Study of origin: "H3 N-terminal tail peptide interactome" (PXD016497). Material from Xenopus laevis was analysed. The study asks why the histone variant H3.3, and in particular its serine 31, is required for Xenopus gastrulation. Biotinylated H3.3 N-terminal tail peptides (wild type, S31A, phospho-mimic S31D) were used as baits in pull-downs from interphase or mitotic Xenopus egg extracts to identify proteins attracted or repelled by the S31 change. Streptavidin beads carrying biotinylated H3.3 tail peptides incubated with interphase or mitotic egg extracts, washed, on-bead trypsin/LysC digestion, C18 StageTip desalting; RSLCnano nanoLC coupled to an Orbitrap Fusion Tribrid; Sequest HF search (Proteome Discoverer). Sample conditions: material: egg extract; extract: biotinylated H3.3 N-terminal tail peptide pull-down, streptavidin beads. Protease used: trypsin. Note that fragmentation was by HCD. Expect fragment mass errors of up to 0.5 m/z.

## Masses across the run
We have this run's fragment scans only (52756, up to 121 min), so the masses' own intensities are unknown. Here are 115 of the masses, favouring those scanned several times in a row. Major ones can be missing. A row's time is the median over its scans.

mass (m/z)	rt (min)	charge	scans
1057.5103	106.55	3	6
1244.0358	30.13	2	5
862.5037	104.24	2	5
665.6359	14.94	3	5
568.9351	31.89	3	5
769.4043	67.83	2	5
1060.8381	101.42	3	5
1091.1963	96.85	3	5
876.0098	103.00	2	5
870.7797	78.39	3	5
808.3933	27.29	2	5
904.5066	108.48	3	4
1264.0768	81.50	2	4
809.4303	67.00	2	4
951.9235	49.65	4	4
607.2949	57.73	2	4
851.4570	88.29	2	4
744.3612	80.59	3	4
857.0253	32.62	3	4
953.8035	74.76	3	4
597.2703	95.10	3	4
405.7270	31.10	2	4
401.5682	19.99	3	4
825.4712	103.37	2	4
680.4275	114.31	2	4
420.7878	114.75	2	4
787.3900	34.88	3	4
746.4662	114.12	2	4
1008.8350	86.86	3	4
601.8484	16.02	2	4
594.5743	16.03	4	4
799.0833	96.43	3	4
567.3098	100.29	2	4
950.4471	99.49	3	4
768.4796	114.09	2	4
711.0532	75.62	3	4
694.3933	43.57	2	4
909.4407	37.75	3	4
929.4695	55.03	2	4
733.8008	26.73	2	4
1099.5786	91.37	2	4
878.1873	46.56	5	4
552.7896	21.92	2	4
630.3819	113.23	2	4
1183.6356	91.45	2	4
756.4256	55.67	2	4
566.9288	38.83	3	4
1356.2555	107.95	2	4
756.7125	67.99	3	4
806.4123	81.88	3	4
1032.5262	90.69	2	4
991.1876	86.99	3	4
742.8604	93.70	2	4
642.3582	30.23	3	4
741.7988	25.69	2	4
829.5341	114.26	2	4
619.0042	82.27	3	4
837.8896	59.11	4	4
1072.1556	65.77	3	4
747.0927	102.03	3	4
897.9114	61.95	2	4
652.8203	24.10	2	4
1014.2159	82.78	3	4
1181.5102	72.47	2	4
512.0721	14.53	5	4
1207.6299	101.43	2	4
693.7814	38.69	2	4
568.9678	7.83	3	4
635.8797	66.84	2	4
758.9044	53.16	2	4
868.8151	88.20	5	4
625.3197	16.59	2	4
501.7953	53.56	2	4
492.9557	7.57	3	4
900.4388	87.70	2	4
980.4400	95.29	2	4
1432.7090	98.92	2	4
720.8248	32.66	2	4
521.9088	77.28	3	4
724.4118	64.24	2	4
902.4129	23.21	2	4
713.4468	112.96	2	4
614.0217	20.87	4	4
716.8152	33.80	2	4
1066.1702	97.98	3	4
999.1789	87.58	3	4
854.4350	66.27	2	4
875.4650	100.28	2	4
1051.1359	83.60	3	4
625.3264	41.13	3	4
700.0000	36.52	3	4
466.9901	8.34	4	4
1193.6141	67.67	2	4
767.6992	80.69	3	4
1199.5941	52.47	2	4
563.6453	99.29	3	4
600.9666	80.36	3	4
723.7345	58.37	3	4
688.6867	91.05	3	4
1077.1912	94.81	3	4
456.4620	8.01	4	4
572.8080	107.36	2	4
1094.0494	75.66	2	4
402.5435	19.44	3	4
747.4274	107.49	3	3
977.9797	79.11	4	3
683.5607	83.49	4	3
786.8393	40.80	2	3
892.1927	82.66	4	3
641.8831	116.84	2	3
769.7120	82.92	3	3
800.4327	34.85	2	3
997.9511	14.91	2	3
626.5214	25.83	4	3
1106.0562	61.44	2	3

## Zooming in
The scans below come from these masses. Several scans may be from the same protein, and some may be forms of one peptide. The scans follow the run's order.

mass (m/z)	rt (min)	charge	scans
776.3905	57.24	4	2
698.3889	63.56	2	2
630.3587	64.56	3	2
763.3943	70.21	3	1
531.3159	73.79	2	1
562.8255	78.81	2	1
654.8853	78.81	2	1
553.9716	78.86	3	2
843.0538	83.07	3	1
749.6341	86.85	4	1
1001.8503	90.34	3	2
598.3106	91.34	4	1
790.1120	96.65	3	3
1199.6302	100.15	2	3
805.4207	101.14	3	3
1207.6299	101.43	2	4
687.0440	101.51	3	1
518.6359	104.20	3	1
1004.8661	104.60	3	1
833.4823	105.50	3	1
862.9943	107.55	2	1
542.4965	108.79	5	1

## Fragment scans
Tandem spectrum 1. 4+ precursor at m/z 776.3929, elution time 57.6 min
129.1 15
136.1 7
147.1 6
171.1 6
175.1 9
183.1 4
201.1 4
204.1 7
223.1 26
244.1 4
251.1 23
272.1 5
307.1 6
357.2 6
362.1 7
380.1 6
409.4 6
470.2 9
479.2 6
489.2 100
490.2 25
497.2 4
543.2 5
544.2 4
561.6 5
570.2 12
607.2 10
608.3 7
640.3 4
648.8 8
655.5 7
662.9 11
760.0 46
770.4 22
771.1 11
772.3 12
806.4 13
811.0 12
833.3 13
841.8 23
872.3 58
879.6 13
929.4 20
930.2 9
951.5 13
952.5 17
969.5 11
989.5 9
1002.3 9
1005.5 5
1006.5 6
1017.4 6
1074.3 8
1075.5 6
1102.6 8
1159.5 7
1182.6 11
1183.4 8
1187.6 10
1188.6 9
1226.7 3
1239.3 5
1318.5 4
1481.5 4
Peak labels: 175.1 = y1, 489.2 = y4, 1187.6 = y9, 951.5 = y24+++, 989.5 = y25+++, 251.1 = b2, 380.1 = b3, 479.2 = b4, 607.2 = b5, 1005.5 = b9, 648.8 = b11++, 1182.6 = b20++, 872.3 = b22+++, 1006.5 = y8-H2O, 362.1 = b3-H2O, 223.1 = a2, 833.3 = b7 or b15++, 136.1 = imm(Y), 490.2 = y4 M+1
ID: HIEVQILGDKYGNVVHLYERDC[Dioxidation]SVQR (medium)
Source protein: a variant or close relative of Pyruvate carboxylase (LOC108715122, A0A1L8GCZ4), if the peptide is right

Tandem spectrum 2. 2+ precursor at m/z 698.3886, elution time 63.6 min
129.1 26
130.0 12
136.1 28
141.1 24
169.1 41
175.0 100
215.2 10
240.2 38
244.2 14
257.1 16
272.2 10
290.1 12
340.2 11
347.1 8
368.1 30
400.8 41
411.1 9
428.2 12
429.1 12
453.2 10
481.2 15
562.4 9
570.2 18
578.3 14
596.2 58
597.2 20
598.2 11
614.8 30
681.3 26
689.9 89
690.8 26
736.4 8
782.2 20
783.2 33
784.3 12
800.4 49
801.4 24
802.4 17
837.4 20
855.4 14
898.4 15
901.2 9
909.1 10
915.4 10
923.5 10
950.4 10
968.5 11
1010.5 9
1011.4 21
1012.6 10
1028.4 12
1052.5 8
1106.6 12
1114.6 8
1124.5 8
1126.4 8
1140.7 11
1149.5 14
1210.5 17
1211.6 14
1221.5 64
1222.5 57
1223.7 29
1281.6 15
Peak labels: 175.0 = y1, 290.1 = y2, 800.4 = y6, 400.8 = y6++, 915.4 = y7, 1028.4 = y8, 169.1 = b2, 240.2 = b3, 368.1 = b4, 481.2 = b5, 596.2 = b6, 837.4 = b8, 950.4 = b9, 1106.6 = b10, 1221.5 = b11, 428.2 = y3-H2O, 898.4 = y7-NH3, 1010.5 = y8-H2O, 1281.6 = y11-NH3, 141.1 = a2, 340.2 = a4, 453.2 = a5, 681.3 = a7, 597.2 = b6 M+1, 801.4 = y6 M+1, 1222.5 = b11 M+1
ID: PAAQLDLQLRDR (high)
Source protein: a variant or close relative of Pyruvate carboxylase (LOC108715122, A0A1L8GCZ4)

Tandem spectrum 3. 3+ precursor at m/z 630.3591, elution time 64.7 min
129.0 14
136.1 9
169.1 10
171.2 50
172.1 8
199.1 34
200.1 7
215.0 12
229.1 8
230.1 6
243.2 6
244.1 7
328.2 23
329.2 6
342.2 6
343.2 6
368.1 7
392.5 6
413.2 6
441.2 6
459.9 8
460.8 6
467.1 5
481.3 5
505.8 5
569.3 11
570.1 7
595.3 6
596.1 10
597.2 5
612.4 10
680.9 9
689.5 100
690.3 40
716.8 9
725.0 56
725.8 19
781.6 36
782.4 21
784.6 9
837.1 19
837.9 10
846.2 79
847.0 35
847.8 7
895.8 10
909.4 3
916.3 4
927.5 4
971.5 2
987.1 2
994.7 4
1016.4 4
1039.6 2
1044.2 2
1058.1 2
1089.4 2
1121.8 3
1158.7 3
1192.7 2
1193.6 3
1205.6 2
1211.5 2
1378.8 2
Peak labels: 215.0 = y3++, 505.8 = y8++, 689.5 = y12++, 459.9 = y12+++, 725.0 = y13++, 781.6 = y14++, 846.2 = y15++, 895.8 = y16++, 199.1 = b2, 328.2 = b3, 441.2 = b4, 837.1 = y15-H2O++, 171.2 = a2
ID: VVEIAPAAQLDLQLRD[Dehydrated]R (medium); alternatively VVEIAPAAQLD[Dehydrated]LQLRDR (very low)
Source protein: a variant or close relative of Pyruvate carboxylase (LOC108715122, A0A1L8GCZ4)

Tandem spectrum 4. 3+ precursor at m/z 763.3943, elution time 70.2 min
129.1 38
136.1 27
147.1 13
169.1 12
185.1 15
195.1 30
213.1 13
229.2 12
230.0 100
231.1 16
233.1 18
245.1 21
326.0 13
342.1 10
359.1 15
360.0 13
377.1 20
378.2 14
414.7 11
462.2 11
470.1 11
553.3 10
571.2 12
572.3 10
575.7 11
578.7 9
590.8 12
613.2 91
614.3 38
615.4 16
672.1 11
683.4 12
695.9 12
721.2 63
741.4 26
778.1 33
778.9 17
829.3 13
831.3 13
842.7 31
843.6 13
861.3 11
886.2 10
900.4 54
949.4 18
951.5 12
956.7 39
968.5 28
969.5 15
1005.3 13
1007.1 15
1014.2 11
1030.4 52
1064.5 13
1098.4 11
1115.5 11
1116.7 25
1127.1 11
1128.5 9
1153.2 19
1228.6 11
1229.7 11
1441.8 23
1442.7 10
Peak labels: 613.2 = y5, 741.4 = y6, 968.5 = y8, 1115.5 = y9, 1228.6 = y10, 721.2 = y12++, 778.1 = y13++, 842.7 = y14++, 900.4 = y15++, 956.7 = y16++, 1030.4 = y17++, 230.0 = b2, 377.1 = b3, 951.5 = y8-NH3, 359.1 = b3-H2O, 831.3 = b7-NH3, 829.3 = b14-H2O++, 462.2 = a4, 614.3 = y5 M+1, 969.5 = y8 M+1
ID: TQFIDENPDLFNLKPVQNR (high)
Source protein: a variant or close relative of Pyruvate carboxylase (LOC108715122, A0A1L8GCZ4)

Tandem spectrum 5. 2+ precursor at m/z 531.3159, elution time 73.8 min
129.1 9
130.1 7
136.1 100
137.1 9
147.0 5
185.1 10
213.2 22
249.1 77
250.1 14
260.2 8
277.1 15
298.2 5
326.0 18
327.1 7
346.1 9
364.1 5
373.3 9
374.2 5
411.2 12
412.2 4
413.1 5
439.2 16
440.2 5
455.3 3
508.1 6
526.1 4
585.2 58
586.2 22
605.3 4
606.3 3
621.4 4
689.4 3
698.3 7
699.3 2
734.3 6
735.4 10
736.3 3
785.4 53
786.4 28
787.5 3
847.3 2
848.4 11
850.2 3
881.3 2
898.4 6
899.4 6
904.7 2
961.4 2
Peak labels: 147.0 = y1, 260.2 = y2, 373.3 = y3, 585.2 = y5, 698.3 = y6, 785.4 = y7, 277.1 = b2, 364.1 = b3, 689.4 = b6, 129.1 = y1-H2O, 346.1 = b3-H2O, 249.1 = a2, 586.2 = y5 M+1, 699.3 = y6 M+1, 786.4 = y7 M+1
ID: YLSIPDIIK (high)
Source protein: a variant or close relative of Pyruvate carboxylase (LOC108715122, A0A1L8GCZ4)

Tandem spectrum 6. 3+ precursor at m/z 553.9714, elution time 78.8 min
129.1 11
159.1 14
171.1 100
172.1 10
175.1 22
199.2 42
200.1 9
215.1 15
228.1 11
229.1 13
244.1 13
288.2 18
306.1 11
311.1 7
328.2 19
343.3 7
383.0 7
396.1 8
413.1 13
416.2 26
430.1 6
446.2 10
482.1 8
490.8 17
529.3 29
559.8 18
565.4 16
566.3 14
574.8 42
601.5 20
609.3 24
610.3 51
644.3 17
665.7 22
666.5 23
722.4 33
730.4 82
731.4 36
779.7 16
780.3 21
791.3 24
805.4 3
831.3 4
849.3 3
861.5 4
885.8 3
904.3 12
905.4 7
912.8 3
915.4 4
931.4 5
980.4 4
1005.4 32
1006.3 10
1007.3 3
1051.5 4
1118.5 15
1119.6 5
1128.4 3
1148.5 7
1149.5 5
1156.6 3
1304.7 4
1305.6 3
Peak labels: -
ID: unidentified

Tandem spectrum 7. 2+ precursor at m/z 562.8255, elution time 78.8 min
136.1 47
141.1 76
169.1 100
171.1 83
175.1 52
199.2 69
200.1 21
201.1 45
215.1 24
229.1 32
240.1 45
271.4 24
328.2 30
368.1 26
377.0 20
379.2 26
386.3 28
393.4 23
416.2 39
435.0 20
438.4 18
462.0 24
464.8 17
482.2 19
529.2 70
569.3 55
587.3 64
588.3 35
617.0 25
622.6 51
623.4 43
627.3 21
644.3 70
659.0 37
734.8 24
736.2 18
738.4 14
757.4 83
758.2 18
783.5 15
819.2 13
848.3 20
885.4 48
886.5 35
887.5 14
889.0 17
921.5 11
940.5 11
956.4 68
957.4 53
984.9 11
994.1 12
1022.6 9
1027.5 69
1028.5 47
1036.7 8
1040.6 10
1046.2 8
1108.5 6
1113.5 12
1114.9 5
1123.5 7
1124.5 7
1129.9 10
Against scan 2, this peptide measures about 271.13 Da lighter. Recurring here: that scan's b2, b3, b4 and y1. Moved by the same mass: scan 2's y6 to 529.2 (y4 here), y7 to 644.3 (y5 here), y8 to 757.4 (y6 here).
Peak labels: 175.1 = y1, 416.2 = y3, 529.2 = y4, 644.3 = y5, 757.4 = y6, 379.2 = y6++, 885.4 = y7, 956.4 = y8, 1027.5 = y9, 169.1 = b2, 240.1 = b3, 368.1 = b4, 627.3 = y5-NH3, 141.1 = a2, 758.2 = y6 M+1, 886.5 = y7 M+1, 1028.5 = y9 M+1
ID: PAAQLDLQLR (high)
Source protein: a variant or close relative of Pyruvate carboxylase (LOC108715122, A0A1L8GCZ4)

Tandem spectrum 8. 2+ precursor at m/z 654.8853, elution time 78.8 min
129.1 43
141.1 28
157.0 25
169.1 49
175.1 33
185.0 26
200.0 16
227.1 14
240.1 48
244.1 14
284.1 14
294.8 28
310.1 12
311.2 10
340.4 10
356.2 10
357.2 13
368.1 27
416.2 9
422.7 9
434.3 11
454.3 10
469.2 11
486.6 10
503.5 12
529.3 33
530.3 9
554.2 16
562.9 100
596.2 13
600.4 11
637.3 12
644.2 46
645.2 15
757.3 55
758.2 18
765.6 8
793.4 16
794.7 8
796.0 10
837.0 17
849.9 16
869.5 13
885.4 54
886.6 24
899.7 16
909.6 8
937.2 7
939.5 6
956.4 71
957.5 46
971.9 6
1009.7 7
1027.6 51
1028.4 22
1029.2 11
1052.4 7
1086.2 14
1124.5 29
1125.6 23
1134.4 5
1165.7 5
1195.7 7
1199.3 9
Compared with scan 7, the neutral mass is about 184.12 Da heavier. Recurring here: that scan's y1, y3, y4, y5, y6, y7, y8 and y9.
Peak labels: 175.1 = y1, 416.2 = y3, 529.3 = y4, 644.2 = y5, 757.3 = y6, 885.4 = y7, 956.4 = y8, 1027.6 = y9, 1124.5 = y10, 562.9 = y10++, 1195.7 = y11, 185.0 = b2, 1134.4 = b11, 939.5 = y8-NH3, 637.3 = a7, 157.0 = a2 or y1-H2O, 530.3 = y4 M+1, 645.2 = y5 M+1, 758.2 = y6 M+1, 886.6 = y7 M+1, 957.5 = y8 M+1, 1028.4 = y9 M+1, 1125.6 = y10 M+1
ID: IAPAAQLDLQLR (high)
Source protein: a variant or close relative of Pyruvate carboxylase (LOC108715122, A0A1L8GCZ4)

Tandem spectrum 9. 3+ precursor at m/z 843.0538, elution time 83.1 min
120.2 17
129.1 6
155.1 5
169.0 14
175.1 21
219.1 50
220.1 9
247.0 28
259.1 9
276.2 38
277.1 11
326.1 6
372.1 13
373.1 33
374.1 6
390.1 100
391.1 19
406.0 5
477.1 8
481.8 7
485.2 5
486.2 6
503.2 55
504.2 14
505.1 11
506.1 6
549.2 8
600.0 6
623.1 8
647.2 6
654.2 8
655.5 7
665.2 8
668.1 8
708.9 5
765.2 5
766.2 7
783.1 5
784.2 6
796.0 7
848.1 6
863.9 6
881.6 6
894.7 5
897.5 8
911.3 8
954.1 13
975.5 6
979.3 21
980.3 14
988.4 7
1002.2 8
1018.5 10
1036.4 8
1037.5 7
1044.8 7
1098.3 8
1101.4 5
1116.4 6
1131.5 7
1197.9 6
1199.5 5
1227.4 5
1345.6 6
Peak labels: 175.1 = y1, 276.2 = y2, 390.1 = y3, 503.2 = y4, 654.2 = y5, 979.3 = y8, 1036.4 = y9, 247.0 = b2, 668.1 = b5, 911.3 = b7, 259.1 = y2-NH3, 372.1 = y3-H2O, 373.1 = y3-NH3, 485.2 = y4-H2O, 486.2 = y4-NH3, 765.2 = y6-H2O, 647.2 = y11-H2O++, 1098.3 = b9-NH3, 1199.5 = b10-NH3, 863.9 = b15-H2O++, 219.1 = a2, 477.1 = a4, 120.2 = imm(F), 374.1 = y3-NH3 M+1, 391.1 = y3 M+1, 504.2 = y4 M+1, 980.3 = y8 M+1
ID: VFEEYKDFGTQFGPVEC[Trioxidation]LNTR (fairly high)
Source protein: a variant or close relative of Pyruvate carboxylase (LOC108715122, A0A1L8GCZ4)

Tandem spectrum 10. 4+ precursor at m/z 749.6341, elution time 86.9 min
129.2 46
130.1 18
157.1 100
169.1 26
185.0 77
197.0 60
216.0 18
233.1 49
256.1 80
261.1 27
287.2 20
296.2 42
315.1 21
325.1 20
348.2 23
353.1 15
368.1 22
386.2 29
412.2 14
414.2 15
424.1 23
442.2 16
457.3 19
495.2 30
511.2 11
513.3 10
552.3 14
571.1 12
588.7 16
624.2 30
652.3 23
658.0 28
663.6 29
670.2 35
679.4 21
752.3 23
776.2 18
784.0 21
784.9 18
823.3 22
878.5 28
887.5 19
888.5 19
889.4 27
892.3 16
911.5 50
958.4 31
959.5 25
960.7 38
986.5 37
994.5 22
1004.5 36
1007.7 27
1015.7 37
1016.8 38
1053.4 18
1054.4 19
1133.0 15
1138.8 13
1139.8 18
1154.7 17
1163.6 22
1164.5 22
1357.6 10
Peak labels: 261.1 = y2, 348.2 = y3, 624.2 = y5, 752.3 = y6, 823.3 = y7, 412.2 = y7++, 1053.4 = y9, 784.0 = y14++, 889.4 = y16++, 1016.8 = y19++, 185.0 = b2, 256.1 = b3, 442.2 = b5, 513.3 = b6, 424.1 = b5-H2O, 552.3 = b7-H2O, 157.1 = a2, 414.2 = a5, 495.2 = y4 or b6-H2O
ID: AIAVSAGVPVVPGTDAPISCLTEAKEFSNK with an aluminium ion in place of three protons (+23.958 Da) (unlocalised) (fairly high)
Source protein: a variant or close relative of Pyruvate carboxylase (LOC108715122, A0A1L8GCZ4)

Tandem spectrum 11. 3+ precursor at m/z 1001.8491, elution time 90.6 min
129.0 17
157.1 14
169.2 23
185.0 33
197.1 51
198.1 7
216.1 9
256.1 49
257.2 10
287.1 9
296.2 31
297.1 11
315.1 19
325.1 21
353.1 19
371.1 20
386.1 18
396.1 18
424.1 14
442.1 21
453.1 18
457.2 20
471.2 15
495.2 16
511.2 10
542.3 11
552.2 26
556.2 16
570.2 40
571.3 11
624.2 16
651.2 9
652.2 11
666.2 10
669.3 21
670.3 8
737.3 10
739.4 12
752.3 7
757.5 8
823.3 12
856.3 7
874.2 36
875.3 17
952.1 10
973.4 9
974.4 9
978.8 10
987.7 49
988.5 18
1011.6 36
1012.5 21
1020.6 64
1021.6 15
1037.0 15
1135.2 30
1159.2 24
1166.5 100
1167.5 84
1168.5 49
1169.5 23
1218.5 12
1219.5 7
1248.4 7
Peak labels: 495.2 = y4, 624.2 = y5, 752.3 = y6, 823.3 = y7, 1166.5 = y10, 1020.6 = y19++, 185.0 = b2, 256.1 = b3, 442.1 = b5, 570.2 = b7, 669.3 = b8, 129.0 = y1-H2O, 424.1 = b5-H2O, 552.2 = b7-H2O, 157.1 = a2, 542.3 = a7, 651.2 = y11++ or b8-H2O, 571.3 = b7 M+1, 670.3 = b8 M+1, 1167.5 = y10 M+1
ID: AIAVSAGVPVVPGTDAPISC[Dioxidation]LTEAKEFSNK (very low)
Source protein: a variant or close relative of Pyruvate carboxylase (LOC108715122, A0A1L8GCZ4), if the peptide is right

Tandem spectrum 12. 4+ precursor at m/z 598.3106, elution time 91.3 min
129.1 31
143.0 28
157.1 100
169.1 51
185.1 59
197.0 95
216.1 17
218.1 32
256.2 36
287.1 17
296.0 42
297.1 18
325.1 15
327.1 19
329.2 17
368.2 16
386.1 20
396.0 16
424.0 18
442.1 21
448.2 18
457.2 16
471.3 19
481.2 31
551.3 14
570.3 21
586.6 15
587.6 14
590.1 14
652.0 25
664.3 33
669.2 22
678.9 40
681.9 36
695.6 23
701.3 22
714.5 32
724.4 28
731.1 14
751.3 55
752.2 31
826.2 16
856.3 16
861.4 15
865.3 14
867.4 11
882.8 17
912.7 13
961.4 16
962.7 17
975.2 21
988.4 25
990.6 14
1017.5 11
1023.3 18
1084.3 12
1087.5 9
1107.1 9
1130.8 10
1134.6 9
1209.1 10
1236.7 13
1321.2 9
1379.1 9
Relative to scan 10, this peptide measures about 605.29 Da lighter. Recurring here: scan 10's b2, b3 and b5. Moved by the same mass, divided by the ion's charge: that scan's y7 to 218.1 (y2 here), y9 to 448.2 (y4 here), y14++ to 481.2 (y9++ here).
Peak labels: 218.1 = y2, 448.2 = y4, 664.3 = y6, 751.3 = y7, 961.4 = y9, 481.2 = y9++, 861.4 = y17++, 975.2 = y20++, 185.1 = b2, 256.2 = b3, 442.1 = b5, 570.3 = b7, 669.2 = b8, 1087.5 = b23++, 129.1 = y1-H2O, 329.2 = y3-H2O, 157.1 = a2, 752.2 = y7 M+1
ID: AIAVSAGVPVVPGTDAPISCLTEAK with an aluminium ion in place of three protons (+23.958 Da) (unlocalised) (fairly high)
Source protein: a variant or close relative of Pyruvate carboxylase (LOC108715122, A0A1L8GCZ4)

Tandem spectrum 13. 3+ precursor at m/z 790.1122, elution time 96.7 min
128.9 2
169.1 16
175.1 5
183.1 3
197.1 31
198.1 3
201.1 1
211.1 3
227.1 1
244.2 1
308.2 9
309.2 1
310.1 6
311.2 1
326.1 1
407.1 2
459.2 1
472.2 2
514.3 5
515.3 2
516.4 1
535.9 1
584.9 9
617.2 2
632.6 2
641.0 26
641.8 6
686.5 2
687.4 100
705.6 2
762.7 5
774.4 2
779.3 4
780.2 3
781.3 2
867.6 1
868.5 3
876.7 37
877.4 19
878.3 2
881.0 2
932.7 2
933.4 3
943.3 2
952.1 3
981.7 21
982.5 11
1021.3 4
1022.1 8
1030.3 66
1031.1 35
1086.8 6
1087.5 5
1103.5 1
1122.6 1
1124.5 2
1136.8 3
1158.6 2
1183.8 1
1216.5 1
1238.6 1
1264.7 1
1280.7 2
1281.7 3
Peak labels: 175.1 = y1, 514.3 = y4, 1280.7 = y11, 641.0 = y11++, 762.7 = y13++, 876.7 = y15++, 933.4 = y16++, 981.7 = y17++, 1030.3 = y18++, 687.4 = y18+++, 197.1 = b2, 310.1 = b3, 169.1 = a2, 515.3 = y4 M+1
ID: PVIPPIPMNEPPPGFRDILLR (high)
Source protein: a variant or close relative of Pyruvate carboxylase (LOC108715122, A0A1L8GCZ4)

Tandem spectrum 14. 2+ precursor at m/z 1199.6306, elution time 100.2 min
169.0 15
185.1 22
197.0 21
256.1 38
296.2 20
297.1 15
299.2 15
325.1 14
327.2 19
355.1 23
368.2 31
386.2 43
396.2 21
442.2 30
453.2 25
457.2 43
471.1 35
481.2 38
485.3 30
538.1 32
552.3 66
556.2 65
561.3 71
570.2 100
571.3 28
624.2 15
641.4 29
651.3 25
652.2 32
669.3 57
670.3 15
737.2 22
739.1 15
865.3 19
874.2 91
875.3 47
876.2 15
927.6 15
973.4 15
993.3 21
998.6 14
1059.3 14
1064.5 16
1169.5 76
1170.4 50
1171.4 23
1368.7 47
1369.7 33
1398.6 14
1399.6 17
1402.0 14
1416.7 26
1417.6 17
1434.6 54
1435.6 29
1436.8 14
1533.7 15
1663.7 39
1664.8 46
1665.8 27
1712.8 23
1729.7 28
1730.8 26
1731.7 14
Peak labels: 561.3 = y5, 993.3 = y9, 1064.5 = y10, 1434.6 = y14, 1533.7 = y15, 1729.7 = y17, 185.1 = b2, 256.1 = b3, 355.1 = b4, 442.2 = b5, 570.2 = b7, 669.3 = b8, 1416.7 = y14-H2O, 1712.8 = y17-NH3, 552.3 = b7-H2O, 651.3 = b8-H2O, 327.2 = a4, 641.4 = a8, 865.3 = y17++ or b10, 571.3 = b7 M+1, 670.3 = b8 M+1, 1435.6 = y14 M+1, 1730.8 = y17 M+1
ID: AIAVSAGVPVVPGTDAPISC[Dioxidation]LTEAK (very low)
Source protein: a variant or close relative of Pyruvate carboxylase (LOC108715122, A0A1L8GCZ4), if the peptide is right

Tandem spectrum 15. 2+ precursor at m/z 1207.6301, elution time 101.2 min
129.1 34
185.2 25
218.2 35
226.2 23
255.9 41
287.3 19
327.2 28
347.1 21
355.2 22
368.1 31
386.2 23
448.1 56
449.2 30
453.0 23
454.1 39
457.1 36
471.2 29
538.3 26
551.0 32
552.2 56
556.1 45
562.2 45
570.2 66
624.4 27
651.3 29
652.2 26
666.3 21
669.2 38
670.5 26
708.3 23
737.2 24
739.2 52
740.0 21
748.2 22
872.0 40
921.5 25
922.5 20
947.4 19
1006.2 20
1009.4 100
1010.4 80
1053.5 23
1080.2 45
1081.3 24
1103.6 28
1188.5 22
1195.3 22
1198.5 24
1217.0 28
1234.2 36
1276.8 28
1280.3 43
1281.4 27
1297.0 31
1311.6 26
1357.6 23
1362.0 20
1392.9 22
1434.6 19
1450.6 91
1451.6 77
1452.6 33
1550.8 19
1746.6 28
Compared with scan 12, the neutral mass is about 24.03 Da heavier. Recurring here: that scan's b2, b3, b7, b8, y2 and y4.
Peak labels: 218.2 = y2, 347.1 = y3, 448.1 = y4, 1009.4 = y9, 1195.3 = y11, 1450.6 = y14, 185.2 = b2, 255.9 = b3, 355.2 = b4, 570.2 = b7, 669.2 = b8, 129.1 = y1-H2O, 552.2 = b7-H2O, 651.3 = b8-H2O, 748.2 = b9-H2O, 327.2 = a4, 1080.2 = y22++ or y10, 1198.5 = precursor-H2O++, 1010.4 = y9 M+1, 1451.6 = y14 M+1
ID: AIAVSAGVPVVPGTDAPISC[Trioxidation]LTEAK (fairly high)
Source protein: a variant or close relative of Pyruvate carboxylase (LOC108715122, A0A1L8GCZ4)

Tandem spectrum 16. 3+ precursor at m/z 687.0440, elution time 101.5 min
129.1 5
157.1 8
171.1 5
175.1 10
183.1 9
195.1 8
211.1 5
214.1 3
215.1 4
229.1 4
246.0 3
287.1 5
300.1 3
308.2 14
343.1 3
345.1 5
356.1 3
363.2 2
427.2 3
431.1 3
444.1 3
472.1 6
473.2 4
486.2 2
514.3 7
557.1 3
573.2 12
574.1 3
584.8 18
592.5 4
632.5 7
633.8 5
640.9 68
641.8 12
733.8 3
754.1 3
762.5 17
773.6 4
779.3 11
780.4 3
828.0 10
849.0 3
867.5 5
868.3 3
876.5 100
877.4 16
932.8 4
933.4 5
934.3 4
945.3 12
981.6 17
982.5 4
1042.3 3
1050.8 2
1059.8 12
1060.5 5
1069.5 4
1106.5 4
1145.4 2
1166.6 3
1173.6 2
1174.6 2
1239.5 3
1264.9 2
Compared with scan 13, this peptide measures about 309.20 Da lighter. The peaks in common include scan 13's y1, y4, y11++, y13++, y15++ and y17++. Moved by the same mass, divided by the ion's charge: that scan's y18+++ to 584.8 (y15+++ here).
Peak labels: 175.1 = y1, 514.3 = y4, 592.5 = y10++, 640.9 = y11++, 762.5 = y13++, 828.0 = y14++, 876.5 = y15++, 584.8 = y15+++, 981.6 = y17++, 195.1 = b2, 308.2 = b3, 779.3 = b7, 773.6 = b14++, 157.1 = y1-H2O, 1166.6 = y10-NH3, 780.4 = b7 M+1
ID: PPIPMNEPPPGFRDILLR (high)
Source protein: a variant or close relative of Pyruvate carboxylase (LOC108715122, A0A1L8GCZ4)

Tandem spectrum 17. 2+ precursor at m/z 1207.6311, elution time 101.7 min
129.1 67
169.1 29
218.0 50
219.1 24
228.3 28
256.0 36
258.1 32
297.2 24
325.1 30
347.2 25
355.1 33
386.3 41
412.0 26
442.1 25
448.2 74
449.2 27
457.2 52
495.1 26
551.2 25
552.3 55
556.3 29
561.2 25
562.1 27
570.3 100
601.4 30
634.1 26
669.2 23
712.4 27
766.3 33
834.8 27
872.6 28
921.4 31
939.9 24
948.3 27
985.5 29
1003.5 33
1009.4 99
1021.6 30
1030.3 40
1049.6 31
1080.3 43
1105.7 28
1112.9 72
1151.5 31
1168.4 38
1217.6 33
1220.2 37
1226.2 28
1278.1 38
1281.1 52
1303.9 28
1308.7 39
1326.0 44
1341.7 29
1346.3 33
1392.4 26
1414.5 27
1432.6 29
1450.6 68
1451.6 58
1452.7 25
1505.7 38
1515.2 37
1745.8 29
Same precursor as scan 15. Shared peaks include that scan's b4, b7, b8, y2, y3, y4, y9 and y14.
Peak labels: 218.0 = y2, 347.2 = y3, 448.2 = y4, 561.2 = y5, 712.4 = y6, 1009.4 = y9, 1080.3 = y10, 1450.6 = y14, 1745.8 = y17, 1030.3 = y21++, 256.0 = b3, 355.1 = b4, 442.1 = b5, 570.3 = b7, 669.2 = b8, 766.3 = b9, 129.1 = y1-H2O, 1432.6 = y14-H2O, 1021.6 = y21-H2O++, 495.1 = b6-H2O, 552.3 = b7-H2O, 228.3 = a3, 449.2 = y4 M+1, 1451.6 = y14 M+1
ID: AIAVSAGVPVVPGTDAPISC[Trioxidation]LTEAK (fairly high)
Source protein: a variant or close relative of Pyruvate carboxylase (LOC108715122, A0A1L8GCZ4)

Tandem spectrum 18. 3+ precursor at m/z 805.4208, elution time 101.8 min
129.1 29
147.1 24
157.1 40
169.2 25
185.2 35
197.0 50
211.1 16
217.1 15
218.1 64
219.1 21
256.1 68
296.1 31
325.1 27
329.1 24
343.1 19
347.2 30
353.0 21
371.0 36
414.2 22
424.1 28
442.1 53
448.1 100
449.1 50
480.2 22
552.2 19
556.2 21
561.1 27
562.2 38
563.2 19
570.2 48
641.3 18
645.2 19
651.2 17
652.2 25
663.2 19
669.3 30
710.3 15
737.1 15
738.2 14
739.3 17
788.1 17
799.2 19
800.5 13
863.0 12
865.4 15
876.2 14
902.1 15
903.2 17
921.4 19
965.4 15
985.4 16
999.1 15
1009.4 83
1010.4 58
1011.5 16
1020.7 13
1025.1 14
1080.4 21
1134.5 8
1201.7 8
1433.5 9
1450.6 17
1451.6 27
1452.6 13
The same neutral mass as scan 15, in a different charge state. Recurring here: scan 15's b3, b7, b8, y2, y3, y4, y9 and y14.
Peak labels: 147.1 = y1, 218.1 = y2, 347.2 = y3, 448.1 = y4, 799.2 = y7, 1009.4 = y9, 1080.4 = y10, 1450.6 = y14, 185.2 = b2, 256.1 = b3, 442.1 = b5, 570.2 = b7, 669.3 = b8, 865.4 = b10, 1134.5 = b24++, 129.1 = y1-H2O, 329.1 = y3-H2O, 552.2 = b7-H2O, 651.2 = b8-H2O, 1201.7 = b14-H2O, 157.1 = a2, 414.2 = a5, 1010.4 = y9 M+1
ID: AIAVSAGVPVVPGTDAPISC[Trioxidation]LTEAK (fairly high)
Source protein: a variant or close relative of Pyruvate carboxylase (LOC108715122, A0A1L8GCZ4)

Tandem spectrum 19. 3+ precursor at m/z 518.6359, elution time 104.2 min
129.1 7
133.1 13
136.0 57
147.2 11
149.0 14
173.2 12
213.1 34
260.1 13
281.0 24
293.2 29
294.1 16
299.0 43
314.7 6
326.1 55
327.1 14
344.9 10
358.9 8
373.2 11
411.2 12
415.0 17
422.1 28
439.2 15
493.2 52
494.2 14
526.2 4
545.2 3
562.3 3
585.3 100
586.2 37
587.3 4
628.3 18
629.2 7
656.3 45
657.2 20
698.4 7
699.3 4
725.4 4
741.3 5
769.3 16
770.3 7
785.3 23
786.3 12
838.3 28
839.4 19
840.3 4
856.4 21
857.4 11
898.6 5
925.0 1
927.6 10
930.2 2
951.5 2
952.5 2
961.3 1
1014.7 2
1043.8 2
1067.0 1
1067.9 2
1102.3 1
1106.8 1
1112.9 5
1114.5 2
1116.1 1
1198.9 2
Compared with scan 5, this peptide measures about 492.27 Da heavier. Recurring here: that scan's y1, y2, y3, y5, y6 and y7. Moved by the same mass: that scan's b2 to 769.3 (b7 here), b3 to 856.4 (b8 here).
Peak labels: 147.2 = y1, 260.1 = y2, 373.2 = y3, 585.3 = y5, 293.2 = y5++, 698.4 = y6, 785.3 = y7, 898.6 = y8, 422.1 = b4, 493.2 = b5, 656.3 = b6, 769.3 = b7, 856.4 = b8, 129.1 = y1-H2O, 1114.5 = y10-H2O, 838.3 = b8-H2O, 628.3 = a6, 136.0 = imm(Y), 494.2 = b5 M+1, 586.2 = y5 M+1, 657.2 = b6 M+1, 770.3 = b7 M+1, 786.3 = y7 M+1, 839.4 = b8-H2O M+1, 857.4 = b8 M+1
ID: PPVQAYLSIPDIIK (high)
Source protein: a variant or close relative of Pyruvate carboxylase (LOC108715122, A0A1L8GCZ4)

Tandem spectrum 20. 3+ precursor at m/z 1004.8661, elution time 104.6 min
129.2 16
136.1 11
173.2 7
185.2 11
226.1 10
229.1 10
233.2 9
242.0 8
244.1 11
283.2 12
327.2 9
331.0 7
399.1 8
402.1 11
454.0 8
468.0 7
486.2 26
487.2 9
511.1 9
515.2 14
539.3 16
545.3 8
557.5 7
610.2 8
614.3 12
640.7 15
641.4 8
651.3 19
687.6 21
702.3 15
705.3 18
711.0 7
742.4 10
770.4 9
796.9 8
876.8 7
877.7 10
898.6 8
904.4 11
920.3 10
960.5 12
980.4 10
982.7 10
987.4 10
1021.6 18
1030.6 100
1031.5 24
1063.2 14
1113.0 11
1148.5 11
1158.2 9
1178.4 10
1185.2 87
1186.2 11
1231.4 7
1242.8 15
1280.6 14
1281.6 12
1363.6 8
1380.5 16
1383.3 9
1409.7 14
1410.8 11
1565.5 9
Relative to scan 13, this peptide measures about 644.26 Da heavier. The peaks in common include scan 13's y11, y11++, y15++, y18++ and y18+++.
Peak labels: 1280.6 = y11, 641.4 = y11++, 1409.7 = y12, 705.3 = y12++, 876.8 = y15++, 1030.6 = y18++, 687.6 = y18+++, 1185.2 = y21++, 1242.8 = y22++, 1363.6 = b26++, 1021.6 = y18-H2O++, 511.1 = b6-H2O, 402.1 = a5, 1281.6 = y11 M+1, 1410.8 = y12 M+1
ID: ASPSSVDPVIPPIPMN[Deamidated]EPPPGFRDILLR (medium)
Source protein: a variant or close relative of Pyruvate carboxylase (LOC108715122, A0A1L8GCZ4), if the peptide is right

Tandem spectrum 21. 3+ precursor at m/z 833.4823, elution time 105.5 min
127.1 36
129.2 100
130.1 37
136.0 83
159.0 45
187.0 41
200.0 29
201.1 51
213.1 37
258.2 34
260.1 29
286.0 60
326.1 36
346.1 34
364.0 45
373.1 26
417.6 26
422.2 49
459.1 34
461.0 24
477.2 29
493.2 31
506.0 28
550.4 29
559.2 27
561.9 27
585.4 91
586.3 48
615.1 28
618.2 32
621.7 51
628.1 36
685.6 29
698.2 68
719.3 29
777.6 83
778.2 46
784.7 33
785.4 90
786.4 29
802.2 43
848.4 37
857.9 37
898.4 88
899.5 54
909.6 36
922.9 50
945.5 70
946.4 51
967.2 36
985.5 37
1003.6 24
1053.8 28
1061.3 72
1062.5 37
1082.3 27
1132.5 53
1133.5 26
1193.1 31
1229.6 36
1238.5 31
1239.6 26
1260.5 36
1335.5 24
Against scan 19, this peptide measures about 944.54 Da heavier. The peaks in common include scan 19's y2, y3, y5, y6, y7 and y8.
Peak labels: 260.1 = y2, 373.1 = y3, 585.4 = y5, 698.2 = y6, 785.4 = y7, 898.4 = y8, 1061.3 = y9, 1132.5 = y10, 1260.5 = y11, 777.6 = y14++, 618.2 = y17+++, 201.1 = b2, 364.0 = b3, 477.2 = b4, 945.5 = b9, 1238.5 = b12, 719.3 = b14++, 857.9 = b16++, 136.0 = imm(Y), 786.4 = y7 M+1, 899.5 = y8 M+1, 946.4 = b9 M+1, 1133.5 = y10 M+1, 1239.6 = b12 M+1
ID: EAYLIGKGLPPVQAYLSIPDIIK (high)
Source protein: a variant or close relative of Pyruvate carboxylase (LOC108715122, A0A1L8GCZ4)

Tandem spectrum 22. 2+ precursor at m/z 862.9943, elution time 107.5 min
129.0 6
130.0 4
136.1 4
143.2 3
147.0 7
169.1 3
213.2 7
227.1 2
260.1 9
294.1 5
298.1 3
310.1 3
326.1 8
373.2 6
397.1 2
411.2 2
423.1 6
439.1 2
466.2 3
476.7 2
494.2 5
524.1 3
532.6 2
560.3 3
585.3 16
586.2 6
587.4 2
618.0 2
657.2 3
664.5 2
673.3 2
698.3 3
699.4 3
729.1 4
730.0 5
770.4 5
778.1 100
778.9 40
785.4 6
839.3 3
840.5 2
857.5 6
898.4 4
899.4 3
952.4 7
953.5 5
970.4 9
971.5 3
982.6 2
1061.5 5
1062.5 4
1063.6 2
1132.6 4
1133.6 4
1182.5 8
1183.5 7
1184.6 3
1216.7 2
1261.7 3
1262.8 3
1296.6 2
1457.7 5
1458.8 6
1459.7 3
Against scan 19, this peptide measures about 171.09 Da heavier. Recurring here: that scan's y1, y2, y3, y5, y6, y7 and y8.
Peak labels: 147.0 = y1, 260.1 = y2, 373.2 = y3, 585.3 = y5, 698.3 = y6, 785.4 = y7, 898.4 = y8, 1061.5 = y9, 1132.6 = y10, 1261.7 = y11, 1457.7 = y13, 778.1 = y14++, 129.0 = y1-H2O, 143.2 = a2, 136.1 = imm(Y), 586.2 = y5 M+1, 1262.8 = y11 M+1, 1458.8 = y13 M+1
ID: GLPPVQ[Deamidated]AYLSIPDIIK (high)
Source protein: a variant or close relative of Pyruvate carboxylase (LOC108715122, A0A1L8GCZ4)

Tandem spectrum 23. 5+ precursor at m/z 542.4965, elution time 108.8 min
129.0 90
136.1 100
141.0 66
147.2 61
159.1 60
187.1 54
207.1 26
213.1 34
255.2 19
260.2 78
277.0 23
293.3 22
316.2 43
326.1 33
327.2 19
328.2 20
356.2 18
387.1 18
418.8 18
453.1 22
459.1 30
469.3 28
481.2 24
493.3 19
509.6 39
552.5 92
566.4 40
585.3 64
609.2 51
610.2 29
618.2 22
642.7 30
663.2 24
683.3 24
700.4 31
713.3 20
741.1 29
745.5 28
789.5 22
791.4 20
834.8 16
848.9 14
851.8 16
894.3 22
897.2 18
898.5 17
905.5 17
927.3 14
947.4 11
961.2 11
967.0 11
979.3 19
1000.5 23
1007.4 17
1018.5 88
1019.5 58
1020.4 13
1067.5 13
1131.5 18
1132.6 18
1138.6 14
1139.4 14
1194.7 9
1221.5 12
Peak labels: -
ID: unknown

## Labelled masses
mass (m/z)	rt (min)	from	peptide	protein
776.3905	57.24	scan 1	HIEVQILGDKYGNVVHLYERDC[Dioxidation]SVQR (uncertain)	a variant or close relative of Pyruvate carboxylase (A0A1L8GCZ4), if the peptide is right
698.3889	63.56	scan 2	PAAQLDLQLRDR	a variant or close relative of Pyruvate carboxylase (A0A1L8GCZ4)
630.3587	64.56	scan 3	VVEIAPAAQLDLQLRD[Dehydrated]R (site uncertain)	a variant or close relative of Pyruvate carboxylase (A0A1L8GCZ4)
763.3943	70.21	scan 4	TQFIDENPDLFNLKPVQNR	a variant or close relative of Pyruvate carboxylase (A0A1L8GCZ4)
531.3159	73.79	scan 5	YLSIPDIIK	a variant or close relative of Pyruvate carboxylase (A0A1L8GCZ4)
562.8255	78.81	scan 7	PAAQLDLQLR	a variant or close relative of Pyruvate carboxylase (A0A1L8GCZ4)
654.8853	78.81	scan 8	IAPAAQLDLQLR	a variant or close relative of Pyruvate carboxylase (A0A1L8GCZ4)
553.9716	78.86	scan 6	unlabelled	-
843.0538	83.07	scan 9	VFEEYKDFGTQFGPVEC[Trioxidation]LNTR	a variant or close relative of Pyruvate carboxylase (A0A1L8GCZ4)
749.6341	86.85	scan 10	AIAVSAGVPVVPGTDAPISCLTEAKEFSNK + an aluminium ion in place of three protons (+23.958 Da) (site open)	a variant or close relative of Pyruvate carboxylase (A0A1L8GCZ4)
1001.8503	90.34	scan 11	AIAVSAGVPVVPGTDAPISC[Dioxidation]LTEAKEFSNK (only a guess)	a variant or close relative of Pyruvate carboxylase (A0A1L8GCZ4), if the peptide is right
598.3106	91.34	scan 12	AIAVSAGVPVVPGTDAPISCLTEAK, carrying an aluminium ion in place of three protons (+23.958 Da) at an undetermined site	a variant or close relative of Pyruvate carboxylase (A0A1L8GCZ4)
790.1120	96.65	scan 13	PVIPPIPMNEPPPGFRDILLR	a variant or close relative of Pyruvate carboxylase (A0A1L8GCZ4)
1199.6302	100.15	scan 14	AIAVSAGVPVVPGTDAPISC[Dioxidation]LTEAK (only a guess)	a variant or close relative of Pyruvate carboxylase (A0A1L8GCZ4), if the peptide is right
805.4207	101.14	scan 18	AIAVSAGVPVVPGTDAPISC[Trioxidation]LTEAK	a variant or close relative of Pyruvate carboxylase (A0A1L8GCZ4)
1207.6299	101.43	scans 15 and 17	AIAVSAGVPVVPGTDAPISC[Trioxidation]LTEAK	a variant or close relative of Pyruvate carboxylase (A0A1L8GCZ4)
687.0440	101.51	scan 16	PPIPMNEPPPGFRDILLR	a variant or close relative of Pyruvate carboxylase (A0A1L8GCZ4)
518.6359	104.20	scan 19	PPVQAYLSIPDIIK	a variant or close relative of Pyruvate carboxylase (A0A1L8GCZ4)
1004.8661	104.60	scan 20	ASPSSVDPVIPPIPMN[Deamidated]EPPPGFRDILLR (uncertain)	a variant or close relative of Pyruvate carboxylase (A0A1L8GCZ4), if the peptide is right
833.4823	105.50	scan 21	EAYLIGKGLPPVQAYLSIPDIIK	a variant or close relative of Pyruvate carboxylase (A0A1L8GCZ4)
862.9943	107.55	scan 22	GLPPVQ[Deamidated]AYLSIPDIIK	a variant or close relative of Pyruvate carboxylase (A0A1L8GCZ4)
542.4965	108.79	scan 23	unlabelled	-

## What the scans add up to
- Scans 2, 3, 4, 5, 7, 8, 9, 10, 12, 13, 15, 16, 17, 18, 19, 21 and 22: 14 peptides of Pyruvate carboxylase (LOC108715122, A0A1L8GCZ4) or of its close relatives. Scans 1, 11, 14 and 20 may belong here too.